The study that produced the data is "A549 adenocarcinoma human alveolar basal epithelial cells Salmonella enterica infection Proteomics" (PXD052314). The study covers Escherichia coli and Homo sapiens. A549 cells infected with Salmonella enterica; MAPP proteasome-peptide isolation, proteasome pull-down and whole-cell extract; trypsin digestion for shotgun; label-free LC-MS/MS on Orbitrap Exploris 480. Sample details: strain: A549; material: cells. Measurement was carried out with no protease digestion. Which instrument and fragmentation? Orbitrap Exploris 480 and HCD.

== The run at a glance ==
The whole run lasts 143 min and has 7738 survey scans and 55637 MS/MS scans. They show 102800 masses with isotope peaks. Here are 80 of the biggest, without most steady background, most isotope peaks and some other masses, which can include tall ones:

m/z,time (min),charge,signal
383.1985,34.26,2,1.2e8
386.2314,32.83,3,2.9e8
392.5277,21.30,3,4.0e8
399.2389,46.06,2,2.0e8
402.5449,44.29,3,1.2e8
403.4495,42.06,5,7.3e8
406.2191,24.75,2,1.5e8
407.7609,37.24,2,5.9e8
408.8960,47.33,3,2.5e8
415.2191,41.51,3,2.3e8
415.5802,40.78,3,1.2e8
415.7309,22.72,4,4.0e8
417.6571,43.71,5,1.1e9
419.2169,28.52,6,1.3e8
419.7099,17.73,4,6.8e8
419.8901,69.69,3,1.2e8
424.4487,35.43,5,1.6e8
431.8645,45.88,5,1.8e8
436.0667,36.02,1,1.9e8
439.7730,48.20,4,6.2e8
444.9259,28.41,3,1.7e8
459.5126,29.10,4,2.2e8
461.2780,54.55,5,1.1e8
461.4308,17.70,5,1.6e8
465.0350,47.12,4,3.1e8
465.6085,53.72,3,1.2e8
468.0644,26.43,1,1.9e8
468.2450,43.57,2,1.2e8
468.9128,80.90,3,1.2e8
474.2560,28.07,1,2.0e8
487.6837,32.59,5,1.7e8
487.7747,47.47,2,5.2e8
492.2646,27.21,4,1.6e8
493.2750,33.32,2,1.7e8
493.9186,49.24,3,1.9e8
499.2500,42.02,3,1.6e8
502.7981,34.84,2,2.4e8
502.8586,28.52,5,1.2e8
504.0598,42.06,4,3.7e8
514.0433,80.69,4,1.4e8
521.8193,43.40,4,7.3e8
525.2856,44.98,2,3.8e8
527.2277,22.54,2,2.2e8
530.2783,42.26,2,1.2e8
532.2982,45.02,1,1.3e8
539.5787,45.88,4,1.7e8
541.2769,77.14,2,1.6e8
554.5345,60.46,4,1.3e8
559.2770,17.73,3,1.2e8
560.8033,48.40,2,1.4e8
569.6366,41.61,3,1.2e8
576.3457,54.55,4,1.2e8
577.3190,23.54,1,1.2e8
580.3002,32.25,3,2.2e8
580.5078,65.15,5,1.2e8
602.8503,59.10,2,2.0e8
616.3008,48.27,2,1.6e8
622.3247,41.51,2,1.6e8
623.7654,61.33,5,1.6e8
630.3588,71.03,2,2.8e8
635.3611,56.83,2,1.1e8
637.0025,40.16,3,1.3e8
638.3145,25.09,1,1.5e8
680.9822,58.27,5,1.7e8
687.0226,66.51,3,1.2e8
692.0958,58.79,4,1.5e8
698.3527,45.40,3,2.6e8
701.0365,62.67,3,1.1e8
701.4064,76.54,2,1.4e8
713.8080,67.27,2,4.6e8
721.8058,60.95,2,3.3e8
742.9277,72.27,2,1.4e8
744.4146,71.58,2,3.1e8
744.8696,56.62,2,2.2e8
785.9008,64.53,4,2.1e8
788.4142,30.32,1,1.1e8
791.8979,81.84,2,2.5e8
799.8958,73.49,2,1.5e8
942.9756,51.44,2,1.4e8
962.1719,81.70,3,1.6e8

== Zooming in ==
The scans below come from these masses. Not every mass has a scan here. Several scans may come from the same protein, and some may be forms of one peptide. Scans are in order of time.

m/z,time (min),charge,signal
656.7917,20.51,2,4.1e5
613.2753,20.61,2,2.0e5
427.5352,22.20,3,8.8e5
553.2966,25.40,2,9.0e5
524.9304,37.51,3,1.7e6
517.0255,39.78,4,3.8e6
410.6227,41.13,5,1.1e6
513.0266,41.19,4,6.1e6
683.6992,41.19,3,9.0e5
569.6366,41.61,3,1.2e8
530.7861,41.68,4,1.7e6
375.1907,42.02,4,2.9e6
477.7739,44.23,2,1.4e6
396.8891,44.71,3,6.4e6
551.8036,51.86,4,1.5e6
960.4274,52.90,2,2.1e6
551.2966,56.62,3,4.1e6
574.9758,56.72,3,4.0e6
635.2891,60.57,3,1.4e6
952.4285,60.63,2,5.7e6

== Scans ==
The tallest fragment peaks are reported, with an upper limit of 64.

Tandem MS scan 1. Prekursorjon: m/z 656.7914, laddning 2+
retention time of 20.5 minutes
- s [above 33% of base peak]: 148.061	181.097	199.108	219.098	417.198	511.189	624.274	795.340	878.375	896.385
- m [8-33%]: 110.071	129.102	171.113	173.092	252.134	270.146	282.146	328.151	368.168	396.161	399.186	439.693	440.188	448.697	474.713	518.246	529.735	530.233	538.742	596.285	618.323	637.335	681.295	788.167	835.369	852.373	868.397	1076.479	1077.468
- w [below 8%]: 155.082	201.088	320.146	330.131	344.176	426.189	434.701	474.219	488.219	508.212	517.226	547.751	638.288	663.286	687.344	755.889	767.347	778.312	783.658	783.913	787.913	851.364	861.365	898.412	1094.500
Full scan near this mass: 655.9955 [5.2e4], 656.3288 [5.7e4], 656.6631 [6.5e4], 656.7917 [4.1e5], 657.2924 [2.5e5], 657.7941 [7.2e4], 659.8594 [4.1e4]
Assigned peaks: {"y1+": 148.061, "y2+": 219.098, "y3+": 320.146, "y4+": 417.198, "y5+": 518.246, "b4+": 396.161, "b5+": 511.189, "b6+": 624.274, "b7+": 681.295, "b8+": 795.340, "b9+": 896.385, "b9++": 448.697, "b11++": 547.751, "y2-H2O+": 201.088, "y4-H2O+": 399.186, "b7-H2O+": 663.286, "b8-NH3+": 778.312, "b9-H2O+": 878.375, "b9-H2O++": 439.693, "b9-NH3++": 440.188, "b10-H2O++": 488.219, "b11-H2O+": 1076.479, "b11-NH3+": 1077.468, "b11-H2O++": 538.742, "a4+": 368.168, "a8+": 767.347, "a9+": 868.397, "internal TA-H2O": 155.082, "internal IG": 171.113, "internal TA": 173.092, "internal TP-H2O": 181.097, "internal TP": 199.108, "internal PTA-H2O": 252.134, "internal PTA": 270.146, "imm(H)": 110.071}
Ranked matches:
#1 SGNHDIGNTPTAE (confidence 0.99)
Source protein: Serine/threonine-protein phosphatase CPPED1 (CPPED1, Q9BRF8)

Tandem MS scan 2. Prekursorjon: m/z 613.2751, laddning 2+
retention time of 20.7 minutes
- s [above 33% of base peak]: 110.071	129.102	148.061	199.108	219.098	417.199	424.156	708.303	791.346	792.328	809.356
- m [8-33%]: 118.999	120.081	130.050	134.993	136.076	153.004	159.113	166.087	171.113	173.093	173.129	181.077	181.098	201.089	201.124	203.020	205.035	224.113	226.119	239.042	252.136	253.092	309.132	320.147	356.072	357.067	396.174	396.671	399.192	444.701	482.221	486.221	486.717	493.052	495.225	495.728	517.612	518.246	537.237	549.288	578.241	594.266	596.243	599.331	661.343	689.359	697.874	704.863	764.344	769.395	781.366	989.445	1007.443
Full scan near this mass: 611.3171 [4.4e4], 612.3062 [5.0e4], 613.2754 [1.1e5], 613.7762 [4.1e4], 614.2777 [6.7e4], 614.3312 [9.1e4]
Relative to scan 1, this peptide measures about 87.03 Da lighter. The peaks in common include that scan's y1+, y2+, y3+, y4+ and y5+. Moved by the same mass: scan 1's b4+ to 309.132 (b3+ here), b5+ to 424.156 (b4+ here), b6+ to 537.237 (b5+ here), b7+ to 594.266 (b6+ here), b8+ to 708.303 (b7+ here).
Assigned peaks: {"y1+": 148.061, "y2+": 219.098, "y3+": 320.147, "y4+": 417.199, "y5+": 518.246, "b3+": 309.132, "b4+": 424.156, "b5+": 537.237, "b6+": 594.266, "b7+": 708.303, "b8+": 809.356, "b10+": 1007.443, "y1-H2O+": 130.050, "y2-H2O+": 201.089, "y4-H2O+": 399.192, "b8-H2O+": 791.346, "b8-NH3+": 792.328, "b8-H2O++": 396.174, "b8-NH3++": 396.671, "b9-H2O++": 444.701, "b10-H2O+": 989.445, "b10-H2O++": 495.225, "internal IG": 171.113, "internal TA": 173.093, "internal TP-H2O": 181.098, "internal TP": 199.108, "internal HD": 253.092, "imm(H)": 110.071}
Ranked matches:
#1 GNHDIGNTPTAE (confidence 0.99)
Source protein: Serine/threonine-protein phosphatase CPPED1 (CPPED1, Q9BRF8)

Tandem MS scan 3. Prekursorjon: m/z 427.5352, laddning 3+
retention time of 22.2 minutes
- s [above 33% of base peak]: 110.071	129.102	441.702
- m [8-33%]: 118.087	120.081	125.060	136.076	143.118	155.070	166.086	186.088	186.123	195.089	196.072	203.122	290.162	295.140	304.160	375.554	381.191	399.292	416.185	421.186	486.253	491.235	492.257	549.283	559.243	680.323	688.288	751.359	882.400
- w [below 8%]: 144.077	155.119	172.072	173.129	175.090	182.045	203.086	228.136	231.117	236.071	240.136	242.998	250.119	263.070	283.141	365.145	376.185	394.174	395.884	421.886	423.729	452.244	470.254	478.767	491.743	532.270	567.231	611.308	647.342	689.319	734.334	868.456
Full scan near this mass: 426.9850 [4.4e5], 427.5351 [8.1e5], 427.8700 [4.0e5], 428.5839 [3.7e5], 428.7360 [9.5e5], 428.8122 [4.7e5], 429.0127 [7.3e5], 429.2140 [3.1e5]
Assigned peaks: {"y2+": 236.071, "y4+": 421.186, "y5+": 549.283, "y6+": 680.323, "y7+": 751.359, "y7++": 376.185, "y8+": 882.400, "y8++": 441.702, "y9++": 491.235, "b2+": 172.072, "y7-NH3+": 734.334, "b5-H2O+": 381.191, "a2+": 144.077, "internal GGA": 186.088, "internal GAV": 228.136}
Ranked matches:
#1 NGGAVMAMKGKNC (confidence 0.99)
Source protein: Proteasome subunit beta type-3 (PSMB3, P49720)

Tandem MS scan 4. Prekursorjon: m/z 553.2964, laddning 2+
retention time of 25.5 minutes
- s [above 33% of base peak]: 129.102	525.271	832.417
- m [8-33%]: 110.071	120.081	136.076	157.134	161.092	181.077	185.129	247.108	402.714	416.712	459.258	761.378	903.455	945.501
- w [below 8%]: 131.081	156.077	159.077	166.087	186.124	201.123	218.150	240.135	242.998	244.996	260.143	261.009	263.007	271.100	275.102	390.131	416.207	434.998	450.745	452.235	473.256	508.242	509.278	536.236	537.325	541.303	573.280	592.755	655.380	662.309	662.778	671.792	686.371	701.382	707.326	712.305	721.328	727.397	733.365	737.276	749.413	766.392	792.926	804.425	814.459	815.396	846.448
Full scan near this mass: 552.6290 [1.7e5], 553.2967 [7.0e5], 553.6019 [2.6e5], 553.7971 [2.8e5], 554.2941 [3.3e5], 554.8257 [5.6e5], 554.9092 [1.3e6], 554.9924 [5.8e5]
Assigned peaks: {"y2+": 161.092, "y9+": 846.448, "b2+": 260.143, "b6+": 662.309, "b7+": 761.378, "b8+": 832.417, "b8++": 416.712, "b9+": 945.501, "b9++": 473.256, "b8-NH3+": 815.396, "a8+": 804.425}
Ranked matches:
#1 MKGKNCVAIAA (confidence 0.98)
Source protein: Proteasome subunit beta type-3 (PSMB3, P49720)

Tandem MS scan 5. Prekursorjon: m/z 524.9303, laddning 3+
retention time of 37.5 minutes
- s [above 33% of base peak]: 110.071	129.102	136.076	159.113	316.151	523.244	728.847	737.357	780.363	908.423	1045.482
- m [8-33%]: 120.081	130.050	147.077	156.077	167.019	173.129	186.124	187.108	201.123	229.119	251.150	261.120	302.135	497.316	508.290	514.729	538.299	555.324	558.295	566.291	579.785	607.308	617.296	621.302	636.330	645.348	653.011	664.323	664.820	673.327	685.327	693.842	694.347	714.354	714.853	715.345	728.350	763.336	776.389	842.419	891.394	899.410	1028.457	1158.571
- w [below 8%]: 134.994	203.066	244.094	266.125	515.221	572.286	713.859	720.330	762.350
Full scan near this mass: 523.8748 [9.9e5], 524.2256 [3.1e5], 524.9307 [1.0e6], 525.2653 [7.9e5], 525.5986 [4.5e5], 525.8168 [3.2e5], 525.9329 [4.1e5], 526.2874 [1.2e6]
Assigned peaks: {"y1+": 147.077, "y2+": 261.120, "y5+": 617.296, "y6+": 780.363, "y7+": 908.423, "y8+": 1045.482, "y8++": 523.244, "y9+": 1158.571, "y9++": 579.785, "y10++": 636.330, "y11++": 693.842, "y12++": 737.357, "b2+": 187.108, "b3+": 302.135, "b12++": 713.859, "y1-NH3+": 130.050, "y2-NH3+": 244.094, "y6-H2O+": 762.350, "y6-NH3+": 763.336, "y7-NH3+": 891.394, "y8-NH3+": 1028.457, "y8-NH3++": 514.729, "y11-NH3++": 685.327, "y12-H2O++": 728.350, "y12-NH3++": 728.847, "b7-NH3+": 776.389, "a2+": 159.113, "internal DL-CO": 201.123, "internal SD": 203.066, "internal DL": 229.119, "internal LH": 251.150, "internal HQ": 266.125, "internal SDL": 316.151, "imm(H)": 110.071, "imm(Y)": 136.076, "y11++ M+1": 694.347}
Ranked matches:
#1 VSDLLHQYREANQ (confidence 0.99)
Source protein: Proteasome subunit beta type-8 (PSMB8, P28062)

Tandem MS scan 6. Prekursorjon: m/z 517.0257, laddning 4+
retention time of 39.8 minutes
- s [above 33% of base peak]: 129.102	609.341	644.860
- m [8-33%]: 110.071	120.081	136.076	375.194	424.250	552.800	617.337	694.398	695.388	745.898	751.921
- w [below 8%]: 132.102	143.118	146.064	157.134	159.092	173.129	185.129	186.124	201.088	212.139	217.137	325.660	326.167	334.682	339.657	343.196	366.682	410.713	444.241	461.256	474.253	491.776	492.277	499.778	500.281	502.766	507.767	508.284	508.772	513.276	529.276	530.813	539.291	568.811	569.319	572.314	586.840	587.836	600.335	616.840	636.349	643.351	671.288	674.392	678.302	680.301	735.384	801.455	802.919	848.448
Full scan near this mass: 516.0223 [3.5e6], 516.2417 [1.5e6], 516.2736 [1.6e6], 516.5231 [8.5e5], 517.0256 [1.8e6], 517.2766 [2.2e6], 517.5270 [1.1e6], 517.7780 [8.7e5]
Assigned peaks: {"y7++": 424.250, "y10++": 552.800, "y11++": 609.341, "y12++": 644.860, "y13++": 694.398, "y14++": 745.898, "y15++": 802.919, "b4+": 461.256, "b6+": 678.302, "b6++": 339.657, "y2-NH3+": 201.088, "y9-NH3++": 508.772, "y11-H2O++": 600.335, "y12-NH3++": 636.349, "b2-CH4SO+": 212.139, "b10-H2O++": 507.767, "internal AI-CO": 157.134, "internal AI": 185.129, "internal KG": 186.124, "imm(F)": 120.081}
Ranked matches:
#1 M(+15.99)KGKNCVAIAADRRFGIQA (confidence 0.90)
Source protein: Proteasome subunit beta type-3 (PSMB3, P49720)

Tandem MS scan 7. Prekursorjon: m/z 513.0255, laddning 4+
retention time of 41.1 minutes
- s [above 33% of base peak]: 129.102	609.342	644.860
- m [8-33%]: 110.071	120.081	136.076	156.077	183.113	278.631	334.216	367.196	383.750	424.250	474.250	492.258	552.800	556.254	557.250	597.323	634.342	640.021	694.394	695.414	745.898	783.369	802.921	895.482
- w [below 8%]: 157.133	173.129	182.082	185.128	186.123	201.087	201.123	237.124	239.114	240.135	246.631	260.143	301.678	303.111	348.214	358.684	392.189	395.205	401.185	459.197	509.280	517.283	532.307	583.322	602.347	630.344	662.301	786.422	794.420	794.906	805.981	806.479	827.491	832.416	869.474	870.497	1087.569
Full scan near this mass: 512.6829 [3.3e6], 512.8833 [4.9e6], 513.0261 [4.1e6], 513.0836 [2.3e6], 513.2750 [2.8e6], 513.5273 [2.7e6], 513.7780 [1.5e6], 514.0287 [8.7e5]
Compared with scan 6, this peptide measures about 16.00 Da lighter. Recurring here: scan 6's y7++, y10++, y11++, y12++, y13++, y14++ and y15++.
Assigned peaks: {"y7++": 424.250, "y9++": 517.283, "y10++": 552.800, "y11++": 609.342, "y12++": 644.860, "y13++": 694.394, "y14++": 745.898, "y15++": 802.921, "y17++": 895.482, "y17+++": 597.323, "y18+++": 640.021, "b2+": 260.143, "b8+": 832.416, "b11+": 1087.569, "y2-NH3+": 201.087, "internal AI-CO": 157.133, "internal AI": 185.128, "internal KG": 186.123, "imm(F)": 120.081}
Ranked matches:
#1 MKGKNCVAIAADRRFGIQA (confidence 0.99)
Source protein: Proteasome subunit beta type-3 (PSMB3, P49720)

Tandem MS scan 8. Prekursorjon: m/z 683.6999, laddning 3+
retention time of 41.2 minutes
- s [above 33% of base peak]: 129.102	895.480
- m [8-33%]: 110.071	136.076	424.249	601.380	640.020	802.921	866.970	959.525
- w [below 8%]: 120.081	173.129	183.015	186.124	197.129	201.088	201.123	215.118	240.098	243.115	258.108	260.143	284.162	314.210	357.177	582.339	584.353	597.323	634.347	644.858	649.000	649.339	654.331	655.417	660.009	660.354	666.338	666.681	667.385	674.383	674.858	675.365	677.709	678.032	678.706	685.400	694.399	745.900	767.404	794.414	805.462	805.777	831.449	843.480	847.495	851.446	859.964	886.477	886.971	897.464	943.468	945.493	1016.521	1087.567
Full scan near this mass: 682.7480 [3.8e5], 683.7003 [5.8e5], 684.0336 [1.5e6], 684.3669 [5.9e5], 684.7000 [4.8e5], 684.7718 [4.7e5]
Same neutral mass as scan 7, at another charge and at about the same time. Shared peaks include scan 7's y7++, y12++, y13++, y14++, y15++, y17++, y17+++ and y18+++.
Assigned peaks: {"y7+": 847.495, "y7++": 424.249, "y12++": 644.858, "y13++": 694.399, "y14++": 745.900, "y15++": 802.921, "y16++": 866.970, "y17++": 895.480, "y17+++": 597.323, "y18++": 959.525, "y18+++": 640.020, "b2+": 260.143, "b9+": 945.493, "b10+": 1016.521, "b11+": 1087.567, "b15++": 831.449, "b16++": 859.964, "y2-NH3+": 201.088, "y13-H2O++": 685.400, "y15-NH3++": 794.414, "y17-H2O++": 886.477, "y17-NH3++": 886.971, "b2-NH3+": 243.115, "b16-NH3++": 851.446, "precursor-H2O+++": 677.709, "precursor-NH3+++": 678.032, "internal KG": 186.124, "internal AAD": 258.108, "imm(F)": 120.081}
Ranked matches:
#1 MKGKNCVAIAADRRFGIQA (confidence 0.99)
Source protein: Proteasome subunit beta type-3 (PSMB3, P49720)

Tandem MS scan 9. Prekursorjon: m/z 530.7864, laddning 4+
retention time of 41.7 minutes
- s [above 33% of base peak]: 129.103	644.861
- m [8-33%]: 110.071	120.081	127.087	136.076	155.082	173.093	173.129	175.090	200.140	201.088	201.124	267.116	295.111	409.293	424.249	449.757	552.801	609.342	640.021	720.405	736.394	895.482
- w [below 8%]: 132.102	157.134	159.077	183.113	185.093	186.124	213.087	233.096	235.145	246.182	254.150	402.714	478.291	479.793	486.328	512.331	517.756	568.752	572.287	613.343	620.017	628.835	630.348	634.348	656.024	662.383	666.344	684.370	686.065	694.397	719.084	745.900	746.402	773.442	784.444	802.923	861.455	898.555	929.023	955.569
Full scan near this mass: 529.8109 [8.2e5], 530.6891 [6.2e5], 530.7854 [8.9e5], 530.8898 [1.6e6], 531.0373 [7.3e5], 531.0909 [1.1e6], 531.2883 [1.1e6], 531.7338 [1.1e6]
Relative to scan 8, the neutral mass is about 71.04 Da heavier. The peaks in common include that scan's y7++, y12++, y13++, y14++, y15++ and y18+++.
Assigned peaks: {"y7++": 424.249, "y10++": 552.801, "y11++": 609.342, "y12++": 644.861, "y13++": 694.397, "y14++": 745.900, "y15++": 802.923, "y18+++": 640.021, "b6+": 630.348, "y2-NH3+": 201.088, "a2+": 175.090, "imm(F)": 120.081, "y14++ M+1": 746.402}
Ranked matches:
#1 AMKGKNCVAIAADRRFGIQA (confidence 0.90)
Source protein: Proteasome subunit beta type-3 (PSMB3, P49720)

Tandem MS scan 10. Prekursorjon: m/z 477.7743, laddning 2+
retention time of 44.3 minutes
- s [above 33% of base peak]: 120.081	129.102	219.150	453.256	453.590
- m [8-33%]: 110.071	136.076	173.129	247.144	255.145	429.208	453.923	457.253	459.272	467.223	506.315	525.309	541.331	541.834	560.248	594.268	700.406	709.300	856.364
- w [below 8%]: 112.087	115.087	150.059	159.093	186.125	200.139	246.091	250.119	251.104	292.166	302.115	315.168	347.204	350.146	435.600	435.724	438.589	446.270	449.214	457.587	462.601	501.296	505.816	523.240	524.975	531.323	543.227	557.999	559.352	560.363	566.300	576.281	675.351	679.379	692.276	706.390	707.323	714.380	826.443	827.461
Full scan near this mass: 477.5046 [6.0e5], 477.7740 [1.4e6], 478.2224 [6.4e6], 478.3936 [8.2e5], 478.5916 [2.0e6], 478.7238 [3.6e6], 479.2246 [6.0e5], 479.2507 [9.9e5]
Assigned peaks: {"y2+": 255.145, "y4+": 467.223, "y5+": 566.300, "y6+": 679.379, "y7+": 826.443, "b6+": 700.406, "y4-H2O+": 449.214, "internal PDH": 350.146, "imm(H)": 110.071, "imm(F)": 120.081}
Ranked matches:
#1 KFLVPDHV (confidence 0.99)
Source protein: Microtubule-associated protein 1 light chain 3 beta 2 (MAP1LC3B2, A6NCE7) (or a close relative)

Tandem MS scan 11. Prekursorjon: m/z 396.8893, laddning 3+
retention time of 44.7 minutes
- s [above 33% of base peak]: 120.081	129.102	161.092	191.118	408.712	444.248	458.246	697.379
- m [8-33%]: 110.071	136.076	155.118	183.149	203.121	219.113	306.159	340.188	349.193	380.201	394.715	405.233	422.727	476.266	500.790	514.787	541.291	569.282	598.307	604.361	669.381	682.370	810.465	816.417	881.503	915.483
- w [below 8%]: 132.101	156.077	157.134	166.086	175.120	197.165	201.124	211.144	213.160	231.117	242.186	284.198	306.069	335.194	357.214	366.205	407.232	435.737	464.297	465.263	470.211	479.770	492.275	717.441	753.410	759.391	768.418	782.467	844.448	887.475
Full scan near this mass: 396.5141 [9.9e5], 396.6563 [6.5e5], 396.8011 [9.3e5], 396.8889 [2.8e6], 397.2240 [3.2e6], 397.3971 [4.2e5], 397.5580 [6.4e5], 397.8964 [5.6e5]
Assigned peaks: {"y2+": 161.092, "b2+": 219.113, "b6+": 759.391, "b6++": 380.201, "b7+": 816.417, "b7++": 408.712, "b8+": 915.483, "b8++": 458.246, "b9++": 514.787, "b4-H2O+": 476.266, "a2+": 191.118, "internal VI": 213.160, "internal VIA": 284.198, "internal KFQH": 541.291, "imm(H)": 110.071, "imm(F)": 120.081}
Ranked matches:
#1 AFKFQHGVIAA (confidence 0.99)
Source protein: Proteasome subunit beta type-8 (PSMB8, P28062)

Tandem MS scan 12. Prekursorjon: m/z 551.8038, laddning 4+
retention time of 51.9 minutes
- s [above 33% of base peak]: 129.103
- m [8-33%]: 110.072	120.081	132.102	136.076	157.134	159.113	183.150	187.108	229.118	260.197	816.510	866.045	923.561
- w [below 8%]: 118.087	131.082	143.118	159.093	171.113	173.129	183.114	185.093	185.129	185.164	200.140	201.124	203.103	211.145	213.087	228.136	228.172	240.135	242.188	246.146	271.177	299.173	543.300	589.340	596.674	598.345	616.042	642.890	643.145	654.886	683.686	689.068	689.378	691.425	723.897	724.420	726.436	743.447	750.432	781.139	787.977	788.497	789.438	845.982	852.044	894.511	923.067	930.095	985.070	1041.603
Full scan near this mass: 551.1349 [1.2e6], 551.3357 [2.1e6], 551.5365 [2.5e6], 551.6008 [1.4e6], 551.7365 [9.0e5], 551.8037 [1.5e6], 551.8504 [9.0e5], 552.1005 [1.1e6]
Assigned peaks: {"y1+": 132.102, "y2+": 260.197, "y9+": 1041.603, "y12++": 689.378, "y14++": 789.438, "y15++": 845.982, "y16++": 894.511, "y16+++": 596.674, "b2+": 187.108, "y2-H2O+": 242.188, "a2+": 159.113, "imm(H)": 110.072}
Ranked matches:
#1 SVETPLSIQAHPNKELAEKL (confidence 0.90)
Source protein: Mannose-6-phosphate isomerase (MPI, P34949)

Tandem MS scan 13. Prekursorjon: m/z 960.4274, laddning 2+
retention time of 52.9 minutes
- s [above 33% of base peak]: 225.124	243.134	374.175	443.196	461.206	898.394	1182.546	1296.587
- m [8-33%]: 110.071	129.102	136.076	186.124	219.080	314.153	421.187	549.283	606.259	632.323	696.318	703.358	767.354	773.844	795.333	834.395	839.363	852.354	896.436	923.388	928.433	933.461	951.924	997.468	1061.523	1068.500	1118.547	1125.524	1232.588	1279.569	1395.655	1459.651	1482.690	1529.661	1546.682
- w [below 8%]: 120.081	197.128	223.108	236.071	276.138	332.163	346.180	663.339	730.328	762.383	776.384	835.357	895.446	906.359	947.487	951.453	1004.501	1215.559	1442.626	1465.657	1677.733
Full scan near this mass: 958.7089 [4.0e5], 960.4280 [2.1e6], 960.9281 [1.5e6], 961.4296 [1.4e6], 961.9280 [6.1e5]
Compared with scan 3, this peptide measures about 639.26 Da heavier. Recurring here: that scan's y2+, y4+ and y5+.
Assigned peaks: {"y2+": 236.071, "y4+": 421.187, "y5+": 549.283, "y6+": 696.318, "y7+": 767.354, "y8+": 898.394, "y9+": 997.468, "y10+": 1068.500, "y11+": 1125.524, "y12+": 1182.546, "y13+": 1296.587, "y14+": 1459.651, "y14++": 730.328, "y15+": 1546.682, "y15++": 773.844, "y16+": 1677.733, "y16++": 839.363, "b2+": 243.134, "b3+": 374.175, "b4+": 461.206, "b7+": 795.333, "b8+": 852.354, "b9+": 923.388, "y6-CH4SO+": 632.323, "y7-CH4SO+": 703.358, "y8-CH4SO+": 834.395, "y9-CH4SO+": 933.461, "y10-CH4SO+": 1004.501, "y11-CH4SO+": 1061.523, "y12-CH4SO+": 1118.547, "y13-CH4SO+": 1232.588, "y13-NH3+": 1279.569, "y14-CH4SO+": 1395.655, "y14-NH3+": 1442.626, "y15-CH4SO+": 1482.690, "y15-NH3+": 1529.661, "b2-H2O+": 225.124, "b4-H2O+": 443.196, "b5-H2O+": 606.259, "b9-NH3+": 906.359, "a3+": 346.180, "precursor-CH4SO++": 928.433, "precursor-NH3++": 951.924, "internal KG": 186.124, "internal MS": 219.080, "internal M(+15.99)K": 276.138, "internal IMS-H2O": 314.153, "internal IMS": 332.163, "imm(Y)": 136.076}
Ranked matches:
#1 (+42.01)-SIMSYNGGAVMAM(+15.99)KGKNC (confidence 0.99)
Source protein: Proteasome subunit beta type-3 (PSMB3, P49720)

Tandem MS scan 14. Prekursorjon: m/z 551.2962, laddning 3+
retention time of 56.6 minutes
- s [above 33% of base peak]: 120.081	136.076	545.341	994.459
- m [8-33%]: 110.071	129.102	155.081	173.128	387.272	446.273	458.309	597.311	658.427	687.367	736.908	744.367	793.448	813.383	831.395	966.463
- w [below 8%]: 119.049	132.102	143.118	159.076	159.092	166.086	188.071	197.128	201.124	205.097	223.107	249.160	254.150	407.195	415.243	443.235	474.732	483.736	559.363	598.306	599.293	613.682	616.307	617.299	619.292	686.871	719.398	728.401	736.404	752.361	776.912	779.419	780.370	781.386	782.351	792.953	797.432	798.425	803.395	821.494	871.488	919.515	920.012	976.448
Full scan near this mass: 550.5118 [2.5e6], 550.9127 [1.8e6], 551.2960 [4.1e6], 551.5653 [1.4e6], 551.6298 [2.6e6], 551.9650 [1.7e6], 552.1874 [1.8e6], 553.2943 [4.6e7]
Assigned peaks: {"y3+": 387.272, "y4+": 458.309, "y5+": 545.341, "y6+": 658.427, "y7+": 821.494, "y14++": 719.398, "y15++": 776.912, "b6+": 616.307, "b8+": 744.367, "b9+": 831.395, "b10+": 994.459, "b6-H2O+": 598.306, "b9-H2O+": 813.383, "b9-H2O++": 407.195, "b10-H2O+": 976.448, "a10+": 966.463, "internal AS": 159.076, "internal IS-CO": 173.128, "internal IS": 201.124, "imm(Y)": 136.076}
Ranked matches:
#1 VDSRASAGSYISALRV (confidence 0.99)
Source protein: Proteasome subunit beta type-8 (PSMB8, P28062)

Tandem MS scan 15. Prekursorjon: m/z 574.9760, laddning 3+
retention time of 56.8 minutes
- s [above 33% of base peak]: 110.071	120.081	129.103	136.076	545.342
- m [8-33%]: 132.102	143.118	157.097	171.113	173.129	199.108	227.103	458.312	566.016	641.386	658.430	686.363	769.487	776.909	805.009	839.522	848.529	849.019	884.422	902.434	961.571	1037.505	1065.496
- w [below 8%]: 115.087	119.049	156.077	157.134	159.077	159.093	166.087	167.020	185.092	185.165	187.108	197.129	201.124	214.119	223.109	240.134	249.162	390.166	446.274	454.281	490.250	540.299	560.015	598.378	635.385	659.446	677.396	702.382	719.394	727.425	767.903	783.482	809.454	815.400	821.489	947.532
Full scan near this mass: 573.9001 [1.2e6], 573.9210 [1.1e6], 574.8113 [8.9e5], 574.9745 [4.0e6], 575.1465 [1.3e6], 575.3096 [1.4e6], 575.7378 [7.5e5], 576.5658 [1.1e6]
Against scan 14, this peptide measures about 71.04 Da heavier. The peaks in common include scan 14's y4+, y5+, y6+, y7+, y14++ and y15++. Shifted by that mass: that scan's b8+ to 815.400 (b9+ here), b9+ to 902.434 (b10+ here), b10+ to 1065.496 (b11+ here).
Assigned peaks: {"y4+": 458.312, "y5+": 545.342, "y6+": 658.430, "y7+": 821.489, "y14++": 719.394, "y15++": 776.909, "b2+": 171.113, "b9+": 815.400, "b10+": 902.434, "b11+": 1065.496, "y9-H2O+": 947.532, "y15-H2O++": 767.903, "b10-H2O+": 884.422, "a2+": 143.118, "a11+": 1037.505, "imm(Y)": 136.076}
Ranked matches:
#1 AVDSRASAGSYISALRV (confidence 0.90)
Source protein: Proteasome subunit beta type-8 (PSMB8, P28062)

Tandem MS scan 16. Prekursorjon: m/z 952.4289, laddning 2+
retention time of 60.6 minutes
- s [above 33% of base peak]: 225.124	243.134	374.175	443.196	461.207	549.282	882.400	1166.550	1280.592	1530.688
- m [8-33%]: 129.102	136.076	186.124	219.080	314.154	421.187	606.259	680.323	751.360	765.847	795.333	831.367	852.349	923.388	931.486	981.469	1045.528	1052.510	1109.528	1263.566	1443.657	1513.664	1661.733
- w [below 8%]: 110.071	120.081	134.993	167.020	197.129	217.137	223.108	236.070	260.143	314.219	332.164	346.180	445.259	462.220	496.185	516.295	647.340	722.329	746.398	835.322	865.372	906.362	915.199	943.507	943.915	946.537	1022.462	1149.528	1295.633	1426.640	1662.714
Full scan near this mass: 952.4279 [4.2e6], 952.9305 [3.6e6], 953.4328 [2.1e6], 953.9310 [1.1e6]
Compared with scan 13, the neutral mass is about 16.00 Da lighter. The peaks in common include scan 13's b3+, b4+, b7+, b8+, b9+, y2+, y4+ and y5+. Moved by the same mass: that scan's y6+ to 680.323, y7+ to 751.360, y8+ to 882.400, y9+ to 981.469, y10+ to 1052.510.
Assigned peaks: {"y2+": 236.070, "y4+": 421.187, "y5+": 549.282, "y6+": 680.323, "y7+": 751.360, "y8+": 882.400, "y9+": 981.469, "y10+": 1052.510, "y11+": 1109.528, "y12+": 1166.550, "y13+": 1280.592, "y14+": 1443.657, "y14++": 722.329, "y15+": 1530.688, "y15++": 765.847, "y16+": 1661.733, "y16++": 831.367, "b2+": 243.134, "b3+": 374.175, "b4+": 461.207, "b7+": 795.333, "b8+": 852.349, "b9+": 923.388, "b10+": 1022.462, "y8-NH3+": 865.372, "y12-NH3+": 1149.528, "y13-NH3+": 1263.566, "y14-NH3+": 1426.640, "y15-NH3+": 1513.664, "b2-H2O+": 225.124, "b4-H2O+": 443.196, "b5-H2O+": 606.259, "b8-NH3+": 835.322, "b9-NH3+": 906.362, "a3+": 346.180, "precursor-NH3++": 943.915, "internal KG": 186.124, "internal MS": 219.080, "internal MK": 260.143, "internal IMS-H2O": 314.154, "internal KGK": 314.219, "internal IMS": 332.164, "internal MKGK": 445.259, "internal MAMK": 462.220, "internal MSYN": 496.185, "imm(Y)": 136.076}
Ranked matches:
#1 (+42.01)-SIMSYNGGAVMAMKGKNC (confidence 0.99)
Source protein: Proteasome subunit beta type-3 (PSMB3, P49720)

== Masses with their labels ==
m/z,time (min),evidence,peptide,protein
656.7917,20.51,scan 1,SGNHDIGNTPTAE,CPPED1
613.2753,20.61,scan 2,GNHDIGNTPTAE,CPPED1
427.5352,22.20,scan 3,NGGAVMAMKGKNC,PSMB3
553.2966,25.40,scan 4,MKGKNCVAIAA,PSMB3
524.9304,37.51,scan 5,VSDLLHQYREANQ,PSMB8
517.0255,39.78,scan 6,M(+15.99)KGKNCVAIAADRRFGIQA,PSMB3
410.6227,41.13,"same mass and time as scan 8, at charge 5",MKGKNCVAIAADRRFGIQA,PSMB3
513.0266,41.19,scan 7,MKGKNCVAIAADRRFGIQA,PSMB3
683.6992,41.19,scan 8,MKGKNCVAIAADRRFGIQA,PSMB3
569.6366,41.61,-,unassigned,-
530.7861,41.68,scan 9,AMKGKNCVAIAADRRFGIQA,PSMB3
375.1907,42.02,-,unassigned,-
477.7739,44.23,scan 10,KFLVPDHV,MAP1LC3B2 (or a close relative)
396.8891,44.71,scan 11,AFKFQHGVIAA,PSMB8
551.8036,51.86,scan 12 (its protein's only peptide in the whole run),SVETPLSIQAHPNKELAEKL,MPI (rests on one peptide)
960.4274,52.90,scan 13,(+42.01)-SIMSYNGGAVMAM(+15.99)KGKNC,PSMB3
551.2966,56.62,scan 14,VDSRASAGSYISALRV,PSMB8
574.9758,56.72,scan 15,AVDSRASAGSYISALRV,PSMB8
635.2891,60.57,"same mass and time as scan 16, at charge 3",(+42.01)-SIMSYNGGAVMAMKGKNC,PSMB3
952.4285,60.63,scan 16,(+42.01)-SIMSYNGGAVMAMKGKNC,PSMB3

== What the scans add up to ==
- Scans 1 and 2: 2 peptides of Serine/threonine-protein phosphatase CPPED1 (CPPED1, Q9BRF8). These scans cover residues 125-137 of its 314 residues.
- Scans 3, 4, 6, 7, 8, 9, 13 and 16: 5 peptides of Proteasome subunit beta type-3 (PSMB3, P49720). These scans cover residues 2-32 of its 205 residues.
- Scans 5, 11, 14 and 15: 4 peptides of Proteasome subunit beta type-8 (PSMB8, P28062). These scans cover residues 77-103 and 264-276 of its 276 residues.